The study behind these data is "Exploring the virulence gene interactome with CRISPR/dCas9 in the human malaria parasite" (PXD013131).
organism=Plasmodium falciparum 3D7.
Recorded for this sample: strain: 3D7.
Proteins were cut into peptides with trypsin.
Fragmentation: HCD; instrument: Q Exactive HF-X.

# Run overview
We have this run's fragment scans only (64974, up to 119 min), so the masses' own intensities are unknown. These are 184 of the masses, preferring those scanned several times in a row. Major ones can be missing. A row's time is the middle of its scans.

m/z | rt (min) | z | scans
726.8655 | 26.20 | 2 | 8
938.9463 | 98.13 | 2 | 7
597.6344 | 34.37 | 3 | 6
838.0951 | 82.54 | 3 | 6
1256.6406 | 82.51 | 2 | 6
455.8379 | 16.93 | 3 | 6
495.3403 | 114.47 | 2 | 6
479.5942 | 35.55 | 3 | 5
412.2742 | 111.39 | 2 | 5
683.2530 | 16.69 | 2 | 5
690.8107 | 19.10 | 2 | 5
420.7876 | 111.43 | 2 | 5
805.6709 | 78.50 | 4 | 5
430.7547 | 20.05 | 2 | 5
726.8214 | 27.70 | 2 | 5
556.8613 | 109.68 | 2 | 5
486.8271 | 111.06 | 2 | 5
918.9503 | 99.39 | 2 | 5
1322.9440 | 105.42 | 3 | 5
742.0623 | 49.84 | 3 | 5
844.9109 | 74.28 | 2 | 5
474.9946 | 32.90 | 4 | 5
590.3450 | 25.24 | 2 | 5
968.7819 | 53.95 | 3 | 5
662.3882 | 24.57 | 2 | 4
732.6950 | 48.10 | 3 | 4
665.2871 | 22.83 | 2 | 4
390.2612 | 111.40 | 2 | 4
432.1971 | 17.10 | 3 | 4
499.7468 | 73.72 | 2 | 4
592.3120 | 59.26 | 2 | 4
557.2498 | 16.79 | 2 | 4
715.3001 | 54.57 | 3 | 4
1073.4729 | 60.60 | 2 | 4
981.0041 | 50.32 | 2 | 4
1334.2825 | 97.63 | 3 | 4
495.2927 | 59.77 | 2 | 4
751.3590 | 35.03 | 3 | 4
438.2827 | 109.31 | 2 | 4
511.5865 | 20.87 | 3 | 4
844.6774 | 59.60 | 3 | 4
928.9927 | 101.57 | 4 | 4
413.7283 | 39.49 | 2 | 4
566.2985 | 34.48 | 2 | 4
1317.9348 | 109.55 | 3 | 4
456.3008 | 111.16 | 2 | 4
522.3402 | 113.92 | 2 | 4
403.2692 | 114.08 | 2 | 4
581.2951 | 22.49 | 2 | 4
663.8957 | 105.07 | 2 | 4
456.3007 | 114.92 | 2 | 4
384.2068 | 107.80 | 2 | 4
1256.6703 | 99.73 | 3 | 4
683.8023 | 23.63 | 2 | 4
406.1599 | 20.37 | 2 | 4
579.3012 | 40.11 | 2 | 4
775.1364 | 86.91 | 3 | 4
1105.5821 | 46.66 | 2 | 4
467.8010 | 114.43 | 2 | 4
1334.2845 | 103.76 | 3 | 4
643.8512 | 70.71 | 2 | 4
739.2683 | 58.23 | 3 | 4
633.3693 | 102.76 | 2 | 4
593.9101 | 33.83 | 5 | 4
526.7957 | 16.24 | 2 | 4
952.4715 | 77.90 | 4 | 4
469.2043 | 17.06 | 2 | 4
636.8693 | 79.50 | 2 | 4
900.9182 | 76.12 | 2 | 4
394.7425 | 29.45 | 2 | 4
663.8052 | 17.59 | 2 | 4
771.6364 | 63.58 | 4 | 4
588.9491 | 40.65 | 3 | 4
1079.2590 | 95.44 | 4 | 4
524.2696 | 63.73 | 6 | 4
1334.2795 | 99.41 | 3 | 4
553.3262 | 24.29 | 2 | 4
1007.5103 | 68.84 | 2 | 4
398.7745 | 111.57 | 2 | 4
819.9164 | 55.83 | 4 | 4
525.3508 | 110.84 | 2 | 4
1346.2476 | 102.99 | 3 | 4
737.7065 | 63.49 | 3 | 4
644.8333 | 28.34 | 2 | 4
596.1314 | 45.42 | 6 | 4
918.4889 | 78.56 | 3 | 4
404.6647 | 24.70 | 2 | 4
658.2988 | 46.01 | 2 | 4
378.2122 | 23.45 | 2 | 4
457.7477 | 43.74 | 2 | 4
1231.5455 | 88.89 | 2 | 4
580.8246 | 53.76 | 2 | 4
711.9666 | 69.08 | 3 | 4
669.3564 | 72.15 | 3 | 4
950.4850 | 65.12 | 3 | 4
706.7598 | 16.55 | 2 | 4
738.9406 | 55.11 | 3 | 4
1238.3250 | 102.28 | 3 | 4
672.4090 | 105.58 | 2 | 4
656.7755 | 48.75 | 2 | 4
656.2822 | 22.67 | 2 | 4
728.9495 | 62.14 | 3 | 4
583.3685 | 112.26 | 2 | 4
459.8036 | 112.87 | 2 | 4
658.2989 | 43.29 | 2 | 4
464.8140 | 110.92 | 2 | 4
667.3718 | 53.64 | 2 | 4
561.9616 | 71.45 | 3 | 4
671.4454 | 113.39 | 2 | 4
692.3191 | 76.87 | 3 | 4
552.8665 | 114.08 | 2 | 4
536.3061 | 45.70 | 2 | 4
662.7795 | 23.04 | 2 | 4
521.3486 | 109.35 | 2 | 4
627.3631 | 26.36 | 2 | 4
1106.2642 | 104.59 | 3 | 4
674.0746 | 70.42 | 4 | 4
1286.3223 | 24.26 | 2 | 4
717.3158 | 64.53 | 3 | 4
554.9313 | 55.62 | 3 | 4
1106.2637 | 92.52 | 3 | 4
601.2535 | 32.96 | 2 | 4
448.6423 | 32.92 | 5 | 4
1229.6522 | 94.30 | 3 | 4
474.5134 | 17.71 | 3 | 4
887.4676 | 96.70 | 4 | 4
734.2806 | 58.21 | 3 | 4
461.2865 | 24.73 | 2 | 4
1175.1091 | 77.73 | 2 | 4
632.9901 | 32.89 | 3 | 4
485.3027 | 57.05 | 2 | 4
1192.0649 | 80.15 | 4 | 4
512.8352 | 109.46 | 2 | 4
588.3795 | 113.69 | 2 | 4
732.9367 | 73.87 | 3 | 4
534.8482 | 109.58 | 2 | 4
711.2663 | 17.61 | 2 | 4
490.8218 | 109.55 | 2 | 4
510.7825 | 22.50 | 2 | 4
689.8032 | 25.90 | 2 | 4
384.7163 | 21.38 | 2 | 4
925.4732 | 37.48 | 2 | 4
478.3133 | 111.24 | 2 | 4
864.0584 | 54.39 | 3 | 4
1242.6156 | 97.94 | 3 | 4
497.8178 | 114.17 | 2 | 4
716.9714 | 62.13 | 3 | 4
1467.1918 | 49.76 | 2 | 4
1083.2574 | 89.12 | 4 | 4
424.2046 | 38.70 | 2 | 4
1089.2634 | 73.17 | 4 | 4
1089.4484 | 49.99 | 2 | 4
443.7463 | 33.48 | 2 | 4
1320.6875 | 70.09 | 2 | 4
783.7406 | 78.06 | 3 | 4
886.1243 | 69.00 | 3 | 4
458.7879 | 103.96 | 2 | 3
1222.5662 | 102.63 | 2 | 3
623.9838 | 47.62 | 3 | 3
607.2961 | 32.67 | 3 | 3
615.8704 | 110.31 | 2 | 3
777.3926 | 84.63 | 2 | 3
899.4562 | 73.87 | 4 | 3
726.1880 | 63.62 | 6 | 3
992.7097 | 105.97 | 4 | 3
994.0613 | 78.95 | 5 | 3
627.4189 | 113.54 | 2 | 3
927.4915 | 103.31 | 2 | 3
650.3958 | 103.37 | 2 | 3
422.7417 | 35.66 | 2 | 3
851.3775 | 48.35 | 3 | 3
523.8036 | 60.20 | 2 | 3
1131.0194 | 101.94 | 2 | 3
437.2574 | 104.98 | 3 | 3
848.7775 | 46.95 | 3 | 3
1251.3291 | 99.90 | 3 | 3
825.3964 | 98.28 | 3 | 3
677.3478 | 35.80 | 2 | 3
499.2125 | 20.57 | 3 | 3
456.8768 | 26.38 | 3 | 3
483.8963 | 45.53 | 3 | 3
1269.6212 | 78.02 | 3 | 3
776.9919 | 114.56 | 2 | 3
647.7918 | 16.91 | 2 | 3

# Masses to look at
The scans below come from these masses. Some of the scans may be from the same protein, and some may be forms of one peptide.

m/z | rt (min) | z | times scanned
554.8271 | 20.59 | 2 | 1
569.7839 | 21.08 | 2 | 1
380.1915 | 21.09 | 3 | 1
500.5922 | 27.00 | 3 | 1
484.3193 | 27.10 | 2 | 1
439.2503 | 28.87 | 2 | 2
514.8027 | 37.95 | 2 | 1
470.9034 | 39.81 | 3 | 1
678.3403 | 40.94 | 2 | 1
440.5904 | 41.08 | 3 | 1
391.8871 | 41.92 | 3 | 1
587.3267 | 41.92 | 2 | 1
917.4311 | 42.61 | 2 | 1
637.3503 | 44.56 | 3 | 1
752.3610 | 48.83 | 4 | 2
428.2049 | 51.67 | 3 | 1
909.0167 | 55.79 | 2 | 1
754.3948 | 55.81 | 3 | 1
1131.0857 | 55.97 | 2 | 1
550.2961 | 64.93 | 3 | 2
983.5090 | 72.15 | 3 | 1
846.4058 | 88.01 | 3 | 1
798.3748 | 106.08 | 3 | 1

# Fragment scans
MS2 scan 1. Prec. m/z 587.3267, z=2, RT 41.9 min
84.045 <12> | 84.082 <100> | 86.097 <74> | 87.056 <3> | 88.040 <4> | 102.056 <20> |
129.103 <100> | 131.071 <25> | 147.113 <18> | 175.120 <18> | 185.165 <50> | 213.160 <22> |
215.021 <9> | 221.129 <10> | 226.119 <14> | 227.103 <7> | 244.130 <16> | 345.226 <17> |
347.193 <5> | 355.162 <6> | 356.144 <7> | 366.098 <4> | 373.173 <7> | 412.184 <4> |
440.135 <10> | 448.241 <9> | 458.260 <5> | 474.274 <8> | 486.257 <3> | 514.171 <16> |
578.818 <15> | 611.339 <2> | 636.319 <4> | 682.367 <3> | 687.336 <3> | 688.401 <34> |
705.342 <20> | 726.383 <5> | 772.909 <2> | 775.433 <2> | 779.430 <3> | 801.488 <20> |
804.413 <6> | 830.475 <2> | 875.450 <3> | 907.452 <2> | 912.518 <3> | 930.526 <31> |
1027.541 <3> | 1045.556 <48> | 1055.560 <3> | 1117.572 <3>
Putative peptide: KDELTLEGIR, probability 0.99
Protein: RNA helicase (PF3D7_1468700, Q8IKF0)
Ions assigned: [(84.05, "Imm-E-H2O"), (84.08, "Imm-K-NH3"), (86.10, "Imm-L/I"), (88.04, "Imm-D"), (102.06, "Imm-E"), (175.12, "y1"), (226.12, "b2-H2O"), (227.10, "b2-NH3"), (244.13, "b2"), (345.23, "y3"), (355.16, "b3-H2O"), (356.14, "b3-NH3"), (373.17, "b3"), (458.26, "a4"), (474.27, "y4"), (486.26, "b4"), (578.82, "parent-NH3^2+"), (688.40, "y6"), (801.49, "y7"), (912.52, "y8-H2O"), (930.53, "y8"), (1027.54, "y9-H2O"), (1045.56, "y9")]

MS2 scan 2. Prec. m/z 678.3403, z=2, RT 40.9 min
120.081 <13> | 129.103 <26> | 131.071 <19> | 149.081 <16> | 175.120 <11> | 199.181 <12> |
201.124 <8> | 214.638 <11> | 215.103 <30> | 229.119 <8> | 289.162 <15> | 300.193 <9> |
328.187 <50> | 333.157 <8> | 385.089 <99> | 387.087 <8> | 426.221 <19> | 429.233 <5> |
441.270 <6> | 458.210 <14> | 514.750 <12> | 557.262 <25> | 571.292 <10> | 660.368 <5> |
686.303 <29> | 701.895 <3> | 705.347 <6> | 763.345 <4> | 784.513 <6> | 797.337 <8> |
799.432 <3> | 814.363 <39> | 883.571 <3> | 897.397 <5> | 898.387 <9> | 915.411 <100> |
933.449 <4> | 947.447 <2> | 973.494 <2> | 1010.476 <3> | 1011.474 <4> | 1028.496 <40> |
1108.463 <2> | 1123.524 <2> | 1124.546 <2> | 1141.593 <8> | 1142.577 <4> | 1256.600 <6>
Putative peptide: VDILTQEMHNR, probability 0.99
Protein: RNA helicase (PF3D7_1468700, Q8IKF0)
Ions assigned: [(175.12, "y1"), (201.12, "internal-DI-CO"), (215.10, "b2"), (229.12, "internal-DI"), (289.16, "y2"), (300.19, "a3"), (328.19, "b3"), (426.22, "y3"), (441.27, "b4"), (458.21, "y7^2+"), (514.75, "y8^2+"), (557.26, "y4"), (571.29, "y9^2+"), (686.30, "y5"), (797.34, "y6-NH3"), (814.36, "y6"), (897.40, "y7-H2O"), (898.39, "y7-NH3"), (915.41, "y7"), (1010.48, "y8-H2O"), (1011.47, "y8-NH3"), (1028.50, "y8"), (1124.55, "y9-NH3"), (1141.59, "y9"), (1256.60, "y10")]

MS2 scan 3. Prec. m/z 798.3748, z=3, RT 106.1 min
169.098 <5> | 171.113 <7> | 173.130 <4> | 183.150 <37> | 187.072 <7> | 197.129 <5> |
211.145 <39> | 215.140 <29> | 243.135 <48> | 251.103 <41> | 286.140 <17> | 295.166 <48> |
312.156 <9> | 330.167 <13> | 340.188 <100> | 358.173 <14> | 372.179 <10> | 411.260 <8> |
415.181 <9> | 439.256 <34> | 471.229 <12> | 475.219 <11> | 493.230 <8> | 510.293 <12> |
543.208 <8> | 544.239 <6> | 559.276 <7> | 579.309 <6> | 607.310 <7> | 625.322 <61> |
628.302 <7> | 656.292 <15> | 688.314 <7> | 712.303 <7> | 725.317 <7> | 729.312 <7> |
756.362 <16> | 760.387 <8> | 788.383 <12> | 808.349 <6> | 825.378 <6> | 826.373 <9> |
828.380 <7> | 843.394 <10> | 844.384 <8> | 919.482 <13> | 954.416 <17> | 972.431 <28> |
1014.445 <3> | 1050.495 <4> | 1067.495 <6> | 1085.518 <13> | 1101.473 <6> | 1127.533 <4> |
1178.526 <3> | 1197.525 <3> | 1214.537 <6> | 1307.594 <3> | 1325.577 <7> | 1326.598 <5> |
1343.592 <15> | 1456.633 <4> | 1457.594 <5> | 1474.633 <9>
Putative peptide: IESYYSTQIEEMPLEVADYL, probability 0.99
Protein: RNA helicase (PF3D7_1468700, Q8IKF0)
Ions assigned: [(215.14, "a2"), (243.14, "b2"), (286.14, "internal-VAD"), (295.17, "y2"), (312.16, "b3-H2O"), (330.17, "b3"), (340.19, "internal-PLE"), (372.18, "internal-IEE"), (415.18, "internal-EVAD"), (439.26, "internal-PLEV"), (471.23, "internal-EMPL"), (475.22, "b4-H2O"), (493.23, "b4"), (510.29, "internal-PLEVA"), (543.21, "internal-ESYY"), (625.32, "internal-PLEVAD"), (628.30, "a5"), (656.29, "b5"), (725.32, "b6-H2O"), (826.37, "b7-H2O"), (844.38, "b7"), (919.48, "y8"), (954.42, "b8-H2O"), (972.43, "b8"), (1067.50, "b9-H2O"), (1085.52, "b9"), (1197.53, "b10-NH3"), (1325.58, "b11-H2O"), (1343.59, "b11"), (1456.63, "b12-H2O"), (1474.63, "b12")]

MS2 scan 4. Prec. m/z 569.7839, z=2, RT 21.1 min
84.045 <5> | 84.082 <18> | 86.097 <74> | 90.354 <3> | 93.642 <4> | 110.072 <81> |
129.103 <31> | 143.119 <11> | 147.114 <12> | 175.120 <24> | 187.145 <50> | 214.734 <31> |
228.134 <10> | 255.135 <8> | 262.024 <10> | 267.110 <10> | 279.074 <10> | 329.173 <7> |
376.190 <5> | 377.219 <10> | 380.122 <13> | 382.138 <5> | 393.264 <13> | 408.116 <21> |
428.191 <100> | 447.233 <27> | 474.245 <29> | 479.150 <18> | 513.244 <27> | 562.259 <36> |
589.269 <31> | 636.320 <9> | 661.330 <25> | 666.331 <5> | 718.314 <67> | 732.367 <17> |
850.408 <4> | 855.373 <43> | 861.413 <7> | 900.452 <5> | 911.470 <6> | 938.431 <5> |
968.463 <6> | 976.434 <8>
Putative peptide: LGIHEDNANR, probability 0.99
Protein: Heat shock protein 90 (PF3D7_0708400, Q8IC05)
Ions assigned: [(84.05, "Imm-E-H2O"), (86.10, "Imm-L/I"), (110.07, "Imm-H"), (143.12, "a2"), (175.12, "y1"), (267.11, "internal-HE"), (382.14, "internal-HED"), (428.19, "y7^2+"), (474.25, "y4"), (513.24, "y9^2+"), (589.27, "y5"), (718.31, "y6"), (850.41, "b8"), (855.37, "y7"), (968.46, "y8")]

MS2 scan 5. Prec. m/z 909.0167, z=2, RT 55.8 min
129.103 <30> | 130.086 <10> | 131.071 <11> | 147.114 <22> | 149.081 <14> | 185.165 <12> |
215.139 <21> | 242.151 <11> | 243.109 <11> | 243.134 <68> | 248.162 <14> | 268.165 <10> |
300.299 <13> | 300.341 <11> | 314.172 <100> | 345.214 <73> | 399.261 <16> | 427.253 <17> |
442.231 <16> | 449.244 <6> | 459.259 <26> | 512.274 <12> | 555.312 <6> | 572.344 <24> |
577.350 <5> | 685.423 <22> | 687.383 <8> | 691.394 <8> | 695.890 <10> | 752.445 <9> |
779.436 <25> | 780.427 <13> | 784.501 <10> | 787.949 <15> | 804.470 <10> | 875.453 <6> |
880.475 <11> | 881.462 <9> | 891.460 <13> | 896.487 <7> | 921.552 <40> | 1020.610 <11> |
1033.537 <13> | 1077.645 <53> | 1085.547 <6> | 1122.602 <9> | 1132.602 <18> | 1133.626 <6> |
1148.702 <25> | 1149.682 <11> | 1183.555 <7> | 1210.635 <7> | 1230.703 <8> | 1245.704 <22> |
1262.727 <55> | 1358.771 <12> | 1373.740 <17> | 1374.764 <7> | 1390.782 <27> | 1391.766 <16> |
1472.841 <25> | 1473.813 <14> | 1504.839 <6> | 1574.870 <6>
Putative peptide: IEALQNAGVHVILNPTK, probability 0.99
Protein: Succinate--CoA ligase [ADP-forming] subunit alpha, mitochondrial (PF3D7_1108500, Q8IIR8)
Ions assigned: [(129.10, "y1-H2O"), (130.09, "y1-NH3"), (147.11, "y1"), (215.14, "a2"), (242.15, "internal-LQ"), (243.11, "internal-QN"), (243.13, "b2"), (248.16, "y2"), (314.17, "b3"), (345.21, "y3"), (399.26, "a4"), (427.25, "b4"), (442.23, "y4-NH3"), (459.26, "y4"), (555.31, "b5"), (572.34, "y5"), (685.42, "y6"), (687.38, "y13-NH3^2+"), (695.89, "y13^2+"), (752.45, "y14^2+"), (779.44, "y15-NH3^2+"), (784.50, "y7"), (787.95, "y15^2+"), (896.49, "b9"), (921.55, "y8"), (1020.61, "y9"), (1033.54, "b10"), (1077.65, "y10"), (1132.60, "b11"), (1245.70, "b12"), (1262.73, "y12"), (1358.77, "b13"), (1373.74, "y13-NH3"), (1390.78, "y13"), (1472.84, "b14"), (1574.87, "y15")]

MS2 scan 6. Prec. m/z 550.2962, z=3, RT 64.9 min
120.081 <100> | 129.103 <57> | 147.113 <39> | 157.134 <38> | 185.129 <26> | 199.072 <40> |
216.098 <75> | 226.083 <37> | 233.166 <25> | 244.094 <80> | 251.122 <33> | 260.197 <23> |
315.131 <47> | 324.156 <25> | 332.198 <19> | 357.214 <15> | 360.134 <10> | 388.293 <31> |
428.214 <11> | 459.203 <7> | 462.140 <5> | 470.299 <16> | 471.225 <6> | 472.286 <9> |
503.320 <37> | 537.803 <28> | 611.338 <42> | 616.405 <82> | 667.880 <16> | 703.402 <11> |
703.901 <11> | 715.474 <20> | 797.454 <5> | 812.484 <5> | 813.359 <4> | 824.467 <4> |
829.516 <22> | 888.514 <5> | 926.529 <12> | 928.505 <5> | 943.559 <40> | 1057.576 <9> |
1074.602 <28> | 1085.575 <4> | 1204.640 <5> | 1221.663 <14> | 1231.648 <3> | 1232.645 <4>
Putative peptide: NEALFMNNVIDKIK, probability 0.99
Protein: 60S ribosomal protein L6, putative (PF3D7_1338200, A0A5K1K8V8)
Ions assigned: [(120.08, "Imm-F"), (129.10, "y1-H2O"), (147.11, "y1"), (157.13, "internal-AL-CO"), (185.13, "internal-AL"), (216.10, "a2"), (226.08, "b2-H2O"), (244.09, "b2"), (260.20, "y2"), (315.13, "b3"), (332.20, "internal-ALF"), (357.21, "internal-IDK"), (360.13, "internal-MNN"), (388.29, "y3"), (428.21, "b4"), (459.20, "internal-MNNV"), (470.30, "internal-IDKI"), (472.29, "y8^2+"), (503.32, "y4"), (537.80, "y9^2+"), (611.34, "y10^2+"), (616.41, "y5"), (667.88, "y11^2+"), (703.40, "y12^2+"), (703.90, "y12^2+ isotope"), (715.47, "y6"), (812.48, "y7-NH3"), (829.52, "y7"), (926.53, "y8-NH3"), (943.56, "y8"), (1057.58, "y9-NH3"), (1074.60, "y9"), (1204.64, "y10-NH3"), (1221.66, "y10")]

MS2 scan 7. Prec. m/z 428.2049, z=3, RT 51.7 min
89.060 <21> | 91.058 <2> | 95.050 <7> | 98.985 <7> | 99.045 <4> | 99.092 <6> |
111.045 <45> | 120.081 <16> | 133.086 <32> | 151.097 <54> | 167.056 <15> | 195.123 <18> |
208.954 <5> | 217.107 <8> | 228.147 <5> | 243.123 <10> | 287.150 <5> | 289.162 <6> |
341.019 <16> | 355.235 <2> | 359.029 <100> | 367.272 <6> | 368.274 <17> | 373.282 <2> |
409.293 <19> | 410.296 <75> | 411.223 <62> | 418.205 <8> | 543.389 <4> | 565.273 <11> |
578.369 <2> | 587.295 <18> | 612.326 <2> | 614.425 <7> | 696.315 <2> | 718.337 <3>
Putative peptide: RAPFDMFENR, probability 0.90
Protein: Heat shock protein 90 (PF3D7_0708400, Q8IC05)
Ions assigned: [(120.08, "Imm-F"), (228.15, "b2"), (289.16, "y2"), (418.21, "y3"), (565.27, "y4"), (587.30, "b5"), (696.32, "y5"), (718.34, "b6")]

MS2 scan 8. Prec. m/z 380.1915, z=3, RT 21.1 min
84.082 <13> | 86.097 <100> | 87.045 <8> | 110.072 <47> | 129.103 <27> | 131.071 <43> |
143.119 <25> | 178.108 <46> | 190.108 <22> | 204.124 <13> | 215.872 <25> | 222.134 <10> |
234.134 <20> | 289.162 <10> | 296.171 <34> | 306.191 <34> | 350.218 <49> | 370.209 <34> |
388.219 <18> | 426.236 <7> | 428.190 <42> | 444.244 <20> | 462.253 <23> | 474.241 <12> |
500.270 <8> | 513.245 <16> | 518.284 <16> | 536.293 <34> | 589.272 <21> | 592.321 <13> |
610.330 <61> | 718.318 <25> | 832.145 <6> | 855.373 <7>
Same neutral mass as scan 4, at another charge and at about the same time. Shared peaks include that scan's y4, y5, y6, y7, y7^2+ and y9^2+.
Putative peptide: LGIHEDNANR, probability 0.99
Protein: Heat shock protein 90 (PF3D7_0708400, Q8IC05)
Ions assigned: [(86.10, "Imm-L/I"), (110.07, "Imm-H"), (143.12, "a2"), (289.16, "y2"), (428.19, "y7^2+"), (474.24, "y4"), (513.25, "y9^2+"), (589.27, "y5"), (718.32, "y6"), (855.37, "y7")]

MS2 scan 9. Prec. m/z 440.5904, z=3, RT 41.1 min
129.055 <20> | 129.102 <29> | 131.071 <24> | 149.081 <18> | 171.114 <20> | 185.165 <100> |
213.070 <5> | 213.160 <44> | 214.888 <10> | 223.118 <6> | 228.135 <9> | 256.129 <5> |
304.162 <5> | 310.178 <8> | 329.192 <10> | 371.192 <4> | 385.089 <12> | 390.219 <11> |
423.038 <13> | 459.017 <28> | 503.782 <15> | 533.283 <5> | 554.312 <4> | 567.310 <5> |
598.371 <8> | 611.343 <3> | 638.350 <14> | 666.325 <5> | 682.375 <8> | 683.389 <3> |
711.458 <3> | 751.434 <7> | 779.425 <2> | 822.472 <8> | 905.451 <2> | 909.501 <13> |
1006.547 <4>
Putative peptide: VITPSAIAEKYK, probability 0.99
Protein: 40S ribosomal protein S25 (PF3D7_1421200, Q8ILN8)
Ions assigned: [(129.10, "y1-H2O"), (185.17, "a2"), (213.16, "b2"), (256.13, "internal-PSA"), (310.18, "y2"), (503.78, "y9^2+"), (554.31, "y10^2+"), (567.31, "y4"), (638.35, "y5"), (751.43, "y6"), (822.47, "y7"), (909.50, "y8"), (1006.55, "y9")]

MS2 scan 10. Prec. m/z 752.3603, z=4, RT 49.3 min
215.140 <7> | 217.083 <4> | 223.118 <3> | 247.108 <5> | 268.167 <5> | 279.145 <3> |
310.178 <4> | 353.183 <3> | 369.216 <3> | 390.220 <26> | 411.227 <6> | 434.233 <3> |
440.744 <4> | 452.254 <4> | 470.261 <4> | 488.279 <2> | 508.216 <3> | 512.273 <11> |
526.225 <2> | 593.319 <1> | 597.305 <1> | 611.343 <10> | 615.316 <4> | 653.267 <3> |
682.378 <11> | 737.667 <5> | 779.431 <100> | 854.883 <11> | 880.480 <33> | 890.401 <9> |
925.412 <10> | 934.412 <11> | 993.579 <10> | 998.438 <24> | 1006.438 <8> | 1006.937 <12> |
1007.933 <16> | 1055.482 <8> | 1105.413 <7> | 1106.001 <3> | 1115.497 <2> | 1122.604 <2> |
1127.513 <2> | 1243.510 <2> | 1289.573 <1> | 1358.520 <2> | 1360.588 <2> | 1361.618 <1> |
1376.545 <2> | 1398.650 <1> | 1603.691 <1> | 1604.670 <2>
Putative peptide: no confident match

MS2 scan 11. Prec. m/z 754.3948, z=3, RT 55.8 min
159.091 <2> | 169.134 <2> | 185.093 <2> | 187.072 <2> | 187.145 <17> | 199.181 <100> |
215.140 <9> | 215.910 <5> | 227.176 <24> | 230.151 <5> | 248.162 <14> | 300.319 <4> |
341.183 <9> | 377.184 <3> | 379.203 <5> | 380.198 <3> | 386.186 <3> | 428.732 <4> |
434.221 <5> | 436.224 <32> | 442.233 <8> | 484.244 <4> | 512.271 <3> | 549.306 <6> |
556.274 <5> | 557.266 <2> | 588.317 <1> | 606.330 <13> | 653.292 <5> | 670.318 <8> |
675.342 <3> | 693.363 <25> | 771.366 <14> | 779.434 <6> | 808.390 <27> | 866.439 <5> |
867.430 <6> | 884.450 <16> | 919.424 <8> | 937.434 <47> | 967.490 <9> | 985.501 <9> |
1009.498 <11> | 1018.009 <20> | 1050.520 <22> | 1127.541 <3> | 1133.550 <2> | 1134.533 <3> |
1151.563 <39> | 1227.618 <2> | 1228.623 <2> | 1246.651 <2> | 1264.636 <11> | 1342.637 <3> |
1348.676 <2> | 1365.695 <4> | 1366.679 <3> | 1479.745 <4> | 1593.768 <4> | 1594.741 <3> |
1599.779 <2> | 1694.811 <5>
Putative peptide: IIPDKTNNTLTIEDSGIGMTK, probability 0.99
Protein: Heat shock protein 90 (PF3D7_0708400, Q8IC05)
Ions assigned: [(187.15, "internal-TL-CO"), (199.18, "a2"), (215.14, "internal-TL"), (227.18, "b2"), (230.15, "y2-H2O"), (248.16, "y2"), (341.18, "internal-PDK"), (379.20, "y3"), (436.22, "y4"), (442.23, "internal-PDKT"), (549.31, "y5"), (556.27, "internal-PDKTN"), (588.32, "y6-H2O"), (606.33, "y6"), (670.32, "internal-PDKTNN"), (693.36, "y7"), (808.39, "y8"), (919.42, "y9-H2O"), (937.43, "y9"), (1009.50, "y19-NH3^2+"), (1018.01, "y19^2+"), (1050.52, "y10"), (1133.55, "y11-H2O"), (1134.53, "y11-NH3"), (1151.56, "y11"), (1246.65, "y12-H2O"), (1348.68, "y13-NH3"), (1365.70, "y13"), (1479.75, "y14"), (1593.77, "y15")]

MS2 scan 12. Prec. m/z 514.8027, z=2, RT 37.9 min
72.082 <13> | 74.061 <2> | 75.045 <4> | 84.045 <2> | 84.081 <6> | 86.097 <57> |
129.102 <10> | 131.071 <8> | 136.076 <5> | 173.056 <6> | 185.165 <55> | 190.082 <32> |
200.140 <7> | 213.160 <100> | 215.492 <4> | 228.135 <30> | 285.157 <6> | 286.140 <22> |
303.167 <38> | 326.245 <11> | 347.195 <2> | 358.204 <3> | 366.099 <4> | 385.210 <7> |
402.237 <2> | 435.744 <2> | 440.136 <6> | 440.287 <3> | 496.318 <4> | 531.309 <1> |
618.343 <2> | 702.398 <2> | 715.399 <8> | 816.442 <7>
Relative to scan 9, this peptide measures about 291.16 Da lighter. The peaks in common include that scan's b2. Shifted by that mass, divided by the ion's charge: that scan's y5 to 347.20 (y3 here), y7 to 531.31 (y5 here), y8 to 618.34 (y6 here), y9 to 715.40 (y7 here), y9^2+ to 358.20 (y7^2+ here).
Putative peptide: VITPSAIAEK, probability 0.98
Protein: 40S ribosomal protein S25 (PF3D7_1421200, Q8ILN8)
Ions assigned: [(72.08, "Imm-V"), (74.06, "Imm-T"), (84.05, "Imm-E-H2O"), (84.08, "Imm-K-NH3"), (86.10, "Imm-L/I"), (129.10, "y1-H2O"), (185.17, "a2"), (213.16, "b2"), (286.14, "internal-TPS"), (347.20, "y3"), (358.20, "y7^2+"), (385.21, "internal-AIAE"), (531.31, "y5"), (618.34, "y6"), (715.40, "y7"), (816.44, "y8")]

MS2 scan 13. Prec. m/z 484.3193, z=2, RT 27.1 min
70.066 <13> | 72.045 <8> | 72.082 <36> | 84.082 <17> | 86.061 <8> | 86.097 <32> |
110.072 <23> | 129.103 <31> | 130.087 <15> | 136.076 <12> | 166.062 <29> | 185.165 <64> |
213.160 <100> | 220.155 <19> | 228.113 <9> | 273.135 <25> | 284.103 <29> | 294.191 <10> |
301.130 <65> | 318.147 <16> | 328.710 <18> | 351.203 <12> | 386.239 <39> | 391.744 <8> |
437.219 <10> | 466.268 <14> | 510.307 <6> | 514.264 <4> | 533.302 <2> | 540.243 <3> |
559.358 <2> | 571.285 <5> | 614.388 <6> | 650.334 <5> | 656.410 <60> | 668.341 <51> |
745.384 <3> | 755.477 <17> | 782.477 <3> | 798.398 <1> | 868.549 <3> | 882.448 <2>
Putative peptide: VLVPVNAKK, probability 0.98
Protein: 60S ribosomal protein L6, putative (PF3D7_1338200, A0A5K1K8V8)
Ions assigned: [(70.07, "Imm-P"), (72.08, "Imm-V"), (84.08, "Imm-K-NH3"), (86.10, "Imm-L/I"), (129.10, "y1-H2O"), (130.09, "y1-NH3"), (185.17, "a2"), (213.16, "b2"), (328.71, "y6^2+"), (510.31, "internal-PVNAK"), (559.36, "y5"), (656.41, "y6"), (755.48, "y7")]

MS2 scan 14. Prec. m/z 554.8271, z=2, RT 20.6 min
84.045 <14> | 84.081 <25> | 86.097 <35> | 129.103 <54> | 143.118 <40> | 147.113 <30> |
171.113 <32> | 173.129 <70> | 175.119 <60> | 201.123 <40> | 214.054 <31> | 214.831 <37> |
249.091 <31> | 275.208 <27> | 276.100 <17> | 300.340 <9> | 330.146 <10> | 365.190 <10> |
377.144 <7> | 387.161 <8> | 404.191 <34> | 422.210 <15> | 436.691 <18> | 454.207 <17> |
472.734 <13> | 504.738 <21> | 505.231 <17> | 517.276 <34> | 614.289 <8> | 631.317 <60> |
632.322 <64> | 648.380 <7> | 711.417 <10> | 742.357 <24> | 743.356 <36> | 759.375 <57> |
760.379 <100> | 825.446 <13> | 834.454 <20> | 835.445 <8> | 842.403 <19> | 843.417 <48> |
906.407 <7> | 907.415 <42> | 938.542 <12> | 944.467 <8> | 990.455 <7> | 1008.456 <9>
Putative peptide: AVINHLADKK, probability 0.99
Protein: 40S ribosomal protein S25 (PF3D7_1421200, Q8ILN8)
Ions assigned: [(84.08, "Imm-K-NH3"), (86.10, "Imm-L/I"), (129.10, "y1-H2O"), (143.12, "a2"), (147.11, "y1"), (171.11, "b2"), (275.21, "y2"), (648.38, "b6"), (711.42, "y6"), (825.45, "y7"), (834.45, "b8"), (938.54, "y8")]

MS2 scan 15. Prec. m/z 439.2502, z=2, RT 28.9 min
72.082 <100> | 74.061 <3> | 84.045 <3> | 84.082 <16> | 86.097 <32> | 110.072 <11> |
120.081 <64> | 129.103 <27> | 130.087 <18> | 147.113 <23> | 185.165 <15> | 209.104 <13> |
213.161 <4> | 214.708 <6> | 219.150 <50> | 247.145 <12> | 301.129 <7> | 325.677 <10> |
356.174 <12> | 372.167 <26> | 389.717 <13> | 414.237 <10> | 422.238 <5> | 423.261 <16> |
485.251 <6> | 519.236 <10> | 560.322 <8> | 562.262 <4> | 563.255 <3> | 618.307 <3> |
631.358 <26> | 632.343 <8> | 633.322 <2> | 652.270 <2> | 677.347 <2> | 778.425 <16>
Putative peptide: VFAHYLK, probability 0.99
Protein: 60S ribosomal protein L6, putative (PF3D7_1338200, A0A5K1K8V8)
Ions assigned: [(72.08, "Imm-V"), (84.08, "Imm-K-NH3"), (86.10, "Imm-L/I"), (110.07, "Imm-H"), (120.08, "Imm-F"), (129.10, "y1-H2O"), (130.09, "y1-NH3"), (147.11, "y1"), (209.10, "internal-AH"), (219.15, "a2"), (247.15, "b2"), (301.13, "internal-HY"), (356.17, "internal-FAH"), (372.17, "internal-AHY"), (389.72, "y6^2+"), (423.26, "y3"), (485.25, "internal-AHYL"), (519.24, "internal-FAHY"), (560.32, "y4"), (618.31, "b5"), (631.36, "y5"), (778.43, "y6")]

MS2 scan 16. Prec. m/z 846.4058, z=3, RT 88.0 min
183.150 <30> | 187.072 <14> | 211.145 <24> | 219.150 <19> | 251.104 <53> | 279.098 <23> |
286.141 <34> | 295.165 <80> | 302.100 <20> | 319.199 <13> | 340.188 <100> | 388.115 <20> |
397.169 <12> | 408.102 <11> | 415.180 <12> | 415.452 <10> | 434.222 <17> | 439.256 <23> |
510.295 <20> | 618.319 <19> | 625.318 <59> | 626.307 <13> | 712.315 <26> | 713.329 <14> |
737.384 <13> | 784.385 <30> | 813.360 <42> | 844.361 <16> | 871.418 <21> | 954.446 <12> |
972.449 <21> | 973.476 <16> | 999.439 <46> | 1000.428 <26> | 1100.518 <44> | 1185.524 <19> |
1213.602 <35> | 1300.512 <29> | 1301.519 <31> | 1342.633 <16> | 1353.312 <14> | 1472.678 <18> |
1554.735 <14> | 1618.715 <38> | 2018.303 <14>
Putative peptide: KIESYYSTQIEEM[Oxidation]PLEVADYL, probability 0.90
Protein: RNA helicase (PF3D7_1468700, Q8IKF0)
Ions assigned: [(295.17, "y2"), (415.18, "internal-EVAD"), (625.32, "internal-PLEVAD"), (784.39, "b6"), (871.42, "b7"), (954.45, "b8-H2O"), (972.45, "b8"), (1100.52, "b9"), (1213.60, "b10"), (1342.63, "b11"), (1618.72, "b13")]

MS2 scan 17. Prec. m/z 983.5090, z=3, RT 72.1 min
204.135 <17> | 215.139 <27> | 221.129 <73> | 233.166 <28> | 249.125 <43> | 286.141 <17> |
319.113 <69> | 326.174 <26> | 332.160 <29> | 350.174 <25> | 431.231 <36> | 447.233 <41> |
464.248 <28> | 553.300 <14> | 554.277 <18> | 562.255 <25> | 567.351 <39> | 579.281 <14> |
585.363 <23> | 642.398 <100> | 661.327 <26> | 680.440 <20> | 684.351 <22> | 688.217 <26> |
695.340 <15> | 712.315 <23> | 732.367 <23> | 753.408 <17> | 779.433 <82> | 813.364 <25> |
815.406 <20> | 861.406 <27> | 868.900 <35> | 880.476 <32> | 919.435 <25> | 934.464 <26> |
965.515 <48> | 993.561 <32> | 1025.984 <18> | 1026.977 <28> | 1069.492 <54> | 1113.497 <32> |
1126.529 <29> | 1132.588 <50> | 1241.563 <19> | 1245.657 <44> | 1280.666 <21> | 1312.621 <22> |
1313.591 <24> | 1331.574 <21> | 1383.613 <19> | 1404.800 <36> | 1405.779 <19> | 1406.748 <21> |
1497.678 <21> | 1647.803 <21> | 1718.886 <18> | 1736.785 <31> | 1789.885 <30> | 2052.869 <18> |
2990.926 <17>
Putative peptide: unknown

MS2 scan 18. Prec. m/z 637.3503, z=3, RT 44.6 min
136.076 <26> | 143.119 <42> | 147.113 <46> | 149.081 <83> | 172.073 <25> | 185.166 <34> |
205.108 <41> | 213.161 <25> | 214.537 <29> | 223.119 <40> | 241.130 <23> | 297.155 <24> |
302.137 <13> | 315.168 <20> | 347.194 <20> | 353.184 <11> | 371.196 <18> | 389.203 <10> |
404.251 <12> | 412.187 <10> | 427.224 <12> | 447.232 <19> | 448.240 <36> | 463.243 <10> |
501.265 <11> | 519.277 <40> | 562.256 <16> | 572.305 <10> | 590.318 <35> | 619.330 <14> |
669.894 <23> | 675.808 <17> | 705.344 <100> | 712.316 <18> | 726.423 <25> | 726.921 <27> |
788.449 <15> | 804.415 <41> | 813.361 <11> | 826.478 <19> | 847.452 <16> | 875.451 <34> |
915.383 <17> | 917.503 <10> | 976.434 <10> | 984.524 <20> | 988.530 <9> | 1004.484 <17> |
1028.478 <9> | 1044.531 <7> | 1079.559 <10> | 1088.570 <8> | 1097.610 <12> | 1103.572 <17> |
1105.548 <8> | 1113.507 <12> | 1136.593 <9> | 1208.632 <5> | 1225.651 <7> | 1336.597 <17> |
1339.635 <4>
Putative peptide: NGSSLLLQIHTQVDKEK, probability 0.99
Protein: Eukaryotic translation initiation factor 2A (PF3D7_1438000, Q8IL87)
Ions assigned: [(147.11, "y1"), (172.07, "b2"), (404.25, "y3"), (501.27, "y4-H2O"), (519.28, "y4"), (572.31, "b6"), (726.42, "y12^2+"), (726.92, "y12^2+ isotope"), (826.48, "y14^2+"), (847.45, "y7"), (984.52, "y8"), (1097.61, "y9"), (1208.63, "y10-NH3"), (1225.65, "y10")]

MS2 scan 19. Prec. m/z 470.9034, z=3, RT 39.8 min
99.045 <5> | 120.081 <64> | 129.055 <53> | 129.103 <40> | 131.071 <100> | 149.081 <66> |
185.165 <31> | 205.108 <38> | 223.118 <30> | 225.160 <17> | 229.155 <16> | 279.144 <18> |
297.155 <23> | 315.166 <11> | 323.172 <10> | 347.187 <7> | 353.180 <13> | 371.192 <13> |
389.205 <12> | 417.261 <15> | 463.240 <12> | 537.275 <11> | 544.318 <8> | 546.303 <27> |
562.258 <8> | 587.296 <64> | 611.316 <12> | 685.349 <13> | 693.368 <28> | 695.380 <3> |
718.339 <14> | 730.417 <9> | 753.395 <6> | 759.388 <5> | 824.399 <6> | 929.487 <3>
Compared with scan 7, this peptide measures about 128.10 Da heavier. Recurring here: that scan's b5 and b6. Shifted by that mass: that scan's y2 to 417.26 (y3 here), y3 to 546.30 (y4 here), y4 to 693.37 (y5 here), y5 to 824.40 (y6 here).
Putative peptide: RAPFDMFENRK, probability 0.90
Protein: Heat shock protein 90 (PF3D7_0708400, Q8IC05)
Ions assigned: [(120.08, "Imm-F"), (129.10, "y1-H2O"), (347.19, "y5^2+"), (417.26, "y3"), (546.30, "y4"), (587.30, "b5"), (693.37, "y5"), (718.34, "b6"), (824.40, "y6")]

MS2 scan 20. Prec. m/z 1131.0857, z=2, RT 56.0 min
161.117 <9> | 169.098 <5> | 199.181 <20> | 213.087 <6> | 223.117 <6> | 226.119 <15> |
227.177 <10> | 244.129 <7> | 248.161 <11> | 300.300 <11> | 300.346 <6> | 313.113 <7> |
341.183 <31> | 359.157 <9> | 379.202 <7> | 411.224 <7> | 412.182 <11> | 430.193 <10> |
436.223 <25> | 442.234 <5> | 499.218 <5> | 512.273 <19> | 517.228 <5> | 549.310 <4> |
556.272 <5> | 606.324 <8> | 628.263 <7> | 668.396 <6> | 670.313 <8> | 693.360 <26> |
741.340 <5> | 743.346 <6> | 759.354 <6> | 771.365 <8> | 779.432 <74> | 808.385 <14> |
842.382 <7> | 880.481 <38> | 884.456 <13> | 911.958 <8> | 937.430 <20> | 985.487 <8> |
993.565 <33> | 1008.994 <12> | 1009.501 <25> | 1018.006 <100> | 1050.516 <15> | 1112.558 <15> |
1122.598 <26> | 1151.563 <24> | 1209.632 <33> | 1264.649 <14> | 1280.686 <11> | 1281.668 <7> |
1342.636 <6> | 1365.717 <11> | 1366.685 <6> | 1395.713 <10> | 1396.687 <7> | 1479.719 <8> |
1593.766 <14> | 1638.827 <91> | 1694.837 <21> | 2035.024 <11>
Same neutral mass as scan 11, at another charge and at about the same time. Recurring here: scan 11's y8, y9, y10, y11, y13, y14, y15 and y19^2+.
Putative peptide: IIPDKTNNTLTIEDSGIGMTK, probability 0.99
Protein: Heat shock protein 90 (PF3D7_0708400, Q8IC05)
Ions assigned: [(199.18, "a2"), (213.09, "internal-PD"), (227.18, "b2"), (244.13, "internal-DK"), (248.16, "y2"), (341.18, "internal-PDK"), (379.20, "y3"), (436.22, "y4"), (442.23, "internal-PDKT"), (549.31, "y5"), (556.27, "internal-PDKTN"), (606.32, "y6"), (668.40, "b6"), (670.31, "internal-PDKTNN"), (693.36, "y7"), (808.39, "y8"), (911.96, "y17^2+"), (937.43, "y9"), (1008.99, "y19-H2O^2+"), (1009.50, "y19-NH3^2+"), (1018.01, "y19^2+"), (1050.52, "y10"), (1151.56, "y11"), (1264.65, "y12"), (1365.72, "y13"), (1479.72, "y14"), (1593.77, "y15"), (1638.83, "b15-NH3"), (1694.84, "y16"), (2035.02, "y19")]

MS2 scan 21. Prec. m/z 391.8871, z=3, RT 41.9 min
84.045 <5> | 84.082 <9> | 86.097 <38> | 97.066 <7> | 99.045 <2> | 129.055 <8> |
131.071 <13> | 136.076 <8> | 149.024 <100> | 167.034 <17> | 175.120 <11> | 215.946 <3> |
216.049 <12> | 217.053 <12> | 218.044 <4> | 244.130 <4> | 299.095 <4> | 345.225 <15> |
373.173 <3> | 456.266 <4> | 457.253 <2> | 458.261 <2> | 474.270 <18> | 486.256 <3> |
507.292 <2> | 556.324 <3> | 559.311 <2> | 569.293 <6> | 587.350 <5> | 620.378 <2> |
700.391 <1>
Same neutral mass as scan 1, in a different charge state and at about the same time. The peaks in common include scan 1's b2, b3, b4, y1, y3 and y4.
Putative peptide: KDELTLEGIR, probability 0.99
Protein: RNA helicase (PF3D7_1468700, Q8IKF0)
Ions assigned: [(84.05, "Imm-E-H2O"), (84.08, "Imm-K-NH3"), (86.10, "Imm-L/I"), (175.12, "y1"), (244.13, "b2"), (345.23, "y3"), (373.17, "b3"), (457.25, "y8-NH3^2+"), (458.26, "a4"), (474.27, "y4"), (486.26, "b4"), (569.29, "b5-H2O"), (587.35, "y5"), (700.39, "b6")]

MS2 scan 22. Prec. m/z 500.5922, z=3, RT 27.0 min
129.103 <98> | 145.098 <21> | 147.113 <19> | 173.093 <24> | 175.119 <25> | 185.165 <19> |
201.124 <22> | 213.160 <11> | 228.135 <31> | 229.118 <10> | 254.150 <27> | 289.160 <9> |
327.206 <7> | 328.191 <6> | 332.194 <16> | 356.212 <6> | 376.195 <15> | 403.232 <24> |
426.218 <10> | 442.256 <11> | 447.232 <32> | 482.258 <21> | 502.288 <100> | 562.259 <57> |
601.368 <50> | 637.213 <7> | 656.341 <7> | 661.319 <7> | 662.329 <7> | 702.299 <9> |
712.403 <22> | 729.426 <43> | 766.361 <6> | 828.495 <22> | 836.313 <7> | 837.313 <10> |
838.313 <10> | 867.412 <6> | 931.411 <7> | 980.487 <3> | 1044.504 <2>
Relative to scan 2, the neutral mass is about 144.09 Da heavier. Recurring here: scan 2's y1, y2 and y3.
Putative peptide: KVDILTQEM[Oxidation]HNR, probability 0.90
Protein: RNA helicase (PF3D7_1468700, Q8IKF0)
Ions assigned: [(175.12, "y1"), (289.16, "y2"), (426.22, "y3"), (702.30, "y5"), (766.36, "y6-CH4SO"), (867.41, "y7-CH4SO"), (931.41, "y7"), (980.49, "y8-CH4SO"), (1044.50, "y8")]

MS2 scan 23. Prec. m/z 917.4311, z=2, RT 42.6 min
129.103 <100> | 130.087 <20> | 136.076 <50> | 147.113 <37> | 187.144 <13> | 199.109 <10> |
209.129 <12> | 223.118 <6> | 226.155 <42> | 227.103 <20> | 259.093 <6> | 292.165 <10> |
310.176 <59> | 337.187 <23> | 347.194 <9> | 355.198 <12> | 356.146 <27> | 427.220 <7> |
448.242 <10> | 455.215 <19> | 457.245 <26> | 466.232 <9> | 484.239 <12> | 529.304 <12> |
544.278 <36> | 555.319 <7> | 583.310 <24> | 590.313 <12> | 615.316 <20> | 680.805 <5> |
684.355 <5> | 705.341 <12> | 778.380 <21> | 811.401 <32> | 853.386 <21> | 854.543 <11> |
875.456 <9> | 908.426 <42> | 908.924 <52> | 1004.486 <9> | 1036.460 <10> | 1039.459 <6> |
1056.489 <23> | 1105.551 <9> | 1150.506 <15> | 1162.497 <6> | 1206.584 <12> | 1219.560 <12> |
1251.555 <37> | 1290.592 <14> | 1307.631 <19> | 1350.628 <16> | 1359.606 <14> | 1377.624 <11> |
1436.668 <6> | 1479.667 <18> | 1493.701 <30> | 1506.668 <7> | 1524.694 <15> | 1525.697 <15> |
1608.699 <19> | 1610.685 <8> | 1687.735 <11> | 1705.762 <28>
Putative peptide: KPEEVTNEEYASFYK, probability 0.99
Protein: Heat shock protein 90 (PF3D7_0708400, Q8IC05)
Ions assigned: [(129.10, "y1-H2O"), (130.09, "y1-NH3"), (136.08, "Imm-Y"), (147.11, "y1"), (199.11, "internal-PE-CO"), (209.13, "b2-NH3"), (226.16, "b2"), (227.10, "internal-PE"), (259.09, "internal-EE"), (292.17, "y2-H2O"), (310.18, "y2"), (337.19, "b3-H2O"), (355.20, "b3"), (356.15, "internal-PEE"), (455.22, "b8-H2O^2+"), (457.25, "y3"), (466.23, "b4-H2O"), (484.24, "b4"), (544.28, "y4"), (555.32, "a5"), (583.31, "b5"), (615.32, "y5"), (680.81, "b12-NH3^2+"), (684.36, "b6"), (778.38, "y6"), (853.39, "y14^2+"), (908.43, "parent-H2O^2+"), (908.92, "parent-NH3^2+"), (1036.46, "y8"), (1039.46, "b9-NH3"), (1056.49, "b9"), (1150.51, "y9"), (1219.56, "b10"), (1251.56, "y10"), (1290.59, "b11"), (1350.63, "y11"), (1359.61, "b12-H2O"), (1377.62, "b12"), (1479.67, "y12"), (1506.67, "b13-H2O"), (1524.69, "b13"), (1525.70, "b13 isotope"), (1608.70, "y13"), (1687.74, "b14"), (1705.76, "y14")]

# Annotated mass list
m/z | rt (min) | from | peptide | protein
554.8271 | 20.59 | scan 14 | AVINHLADKK | 40S ribosomal protein S25 (Q8ILN8)
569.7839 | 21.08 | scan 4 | LGIHEDNANR | Heat shock protein 90 (Q8IC05)
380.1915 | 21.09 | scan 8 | LGIHEDNANR | Heat shock protein 90 (Q8IC05)
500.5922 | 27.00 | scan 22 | KVDILTQEM[Oxidation]HNR | RNA helicase (Q8IKF0)
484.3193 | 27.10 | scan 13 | VLVPVNAKK | 60S ribosomal protein L6, putative (A0A5K1K8V8)
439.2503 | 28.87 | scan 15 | VFAHYLK | 60S ribosomal protein L6, putative (A0A5K1K8V8)
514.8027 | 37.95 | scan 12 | VITPSAIAEK | 40S ribosomal protein S25 (Q8ILN8)
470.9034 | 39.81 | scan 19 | RAPFDMFENRK | Heat shock protein 90 (Q8IC05)
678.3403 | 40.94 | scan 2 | VDILTQEMHNR | RNA helicase (Q8IKF0)
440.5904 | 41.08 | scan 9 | VITPSAIAEKYK | 40S ribosomal protein S25 (Q8ILN8)
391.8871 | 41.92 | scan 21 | KDELTLEGIR | RNA helicase (Q8IKF0)
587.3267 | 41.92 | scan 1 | KDELTLEGIR | RNA helicase (Q8IKF0)
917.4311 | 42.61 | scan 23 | KPEEVTNEEYASFYK | Heat shock protein 90 (Q8IC05)
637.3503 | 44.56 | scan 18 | NGSSLLLQIHTQVDKEK | Eukaryotic translation initiation factor 2A (Q8IL87)
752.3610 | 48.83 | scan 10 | unknown | -
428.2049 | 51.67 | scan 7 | RAPFDMFENR | Heat shock protein 90 (Q8IC05)
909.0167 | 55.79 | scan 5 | IEALQNAGVHVILNPTK | Succinate--CoA ligase [ADP-forming] subunit alpha, mitochondrial (Q8IIR8)
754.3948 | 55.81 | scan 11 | IIPDKTNNTLTIEDSGIGMTK | Heat shock protein 90 (Q8IC05)
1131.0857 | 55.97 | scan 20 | IIPDKTNNTLTIEDSGIGMTK | Heat shock protein 90 (Q8IC05)
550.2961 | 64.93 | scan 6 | NEALFMNNVIDKIK | 60S ribosomal protein L6, putative (A0A5K1K8V8)
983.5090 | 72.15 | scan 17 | unknown | -
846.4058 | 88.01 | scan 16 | KIESYYSTQIEEM[Oxidation]PLEVADYL | RNA helicase (Q8IKF0)
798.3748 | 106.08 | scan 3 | IESYYSTQIEEMPLEVADYL | RNA helicase (Q8IKF0)

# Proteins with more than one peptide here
- Scans 1, 2, 3, 16, 21 and 22: 5 peptides of RNA helicase (PF3D7_1468700, Q8IKF0). These scans cover residues 228-237, 274-285 and 378-398 of its 398 residues.
- Scans 4, 7, 8, 11, 19, 20 and 23: 5 peptides of Heat shock protein 90 (PF3D7_0708400, Q8IC05). These scans cover residues 66-86, 319-333, 365-375 and 466-475 of its 745 residues.
- Scans 6, 13 and 15: 3 peptides of 60S ribosomal protein L6, putative (PF3D7_1338200, A0A5K1K8V8). These scans cover residues 19-27, 154-167 and 199-205 of its 221 residues.
- Scans 9, 12 and 14: 3 peptides of 40S ribosomal protein S25 (PF3D7_1421200, Q8ILN8). These scans cover residues 58-69 and 77-86 of its 105 residues.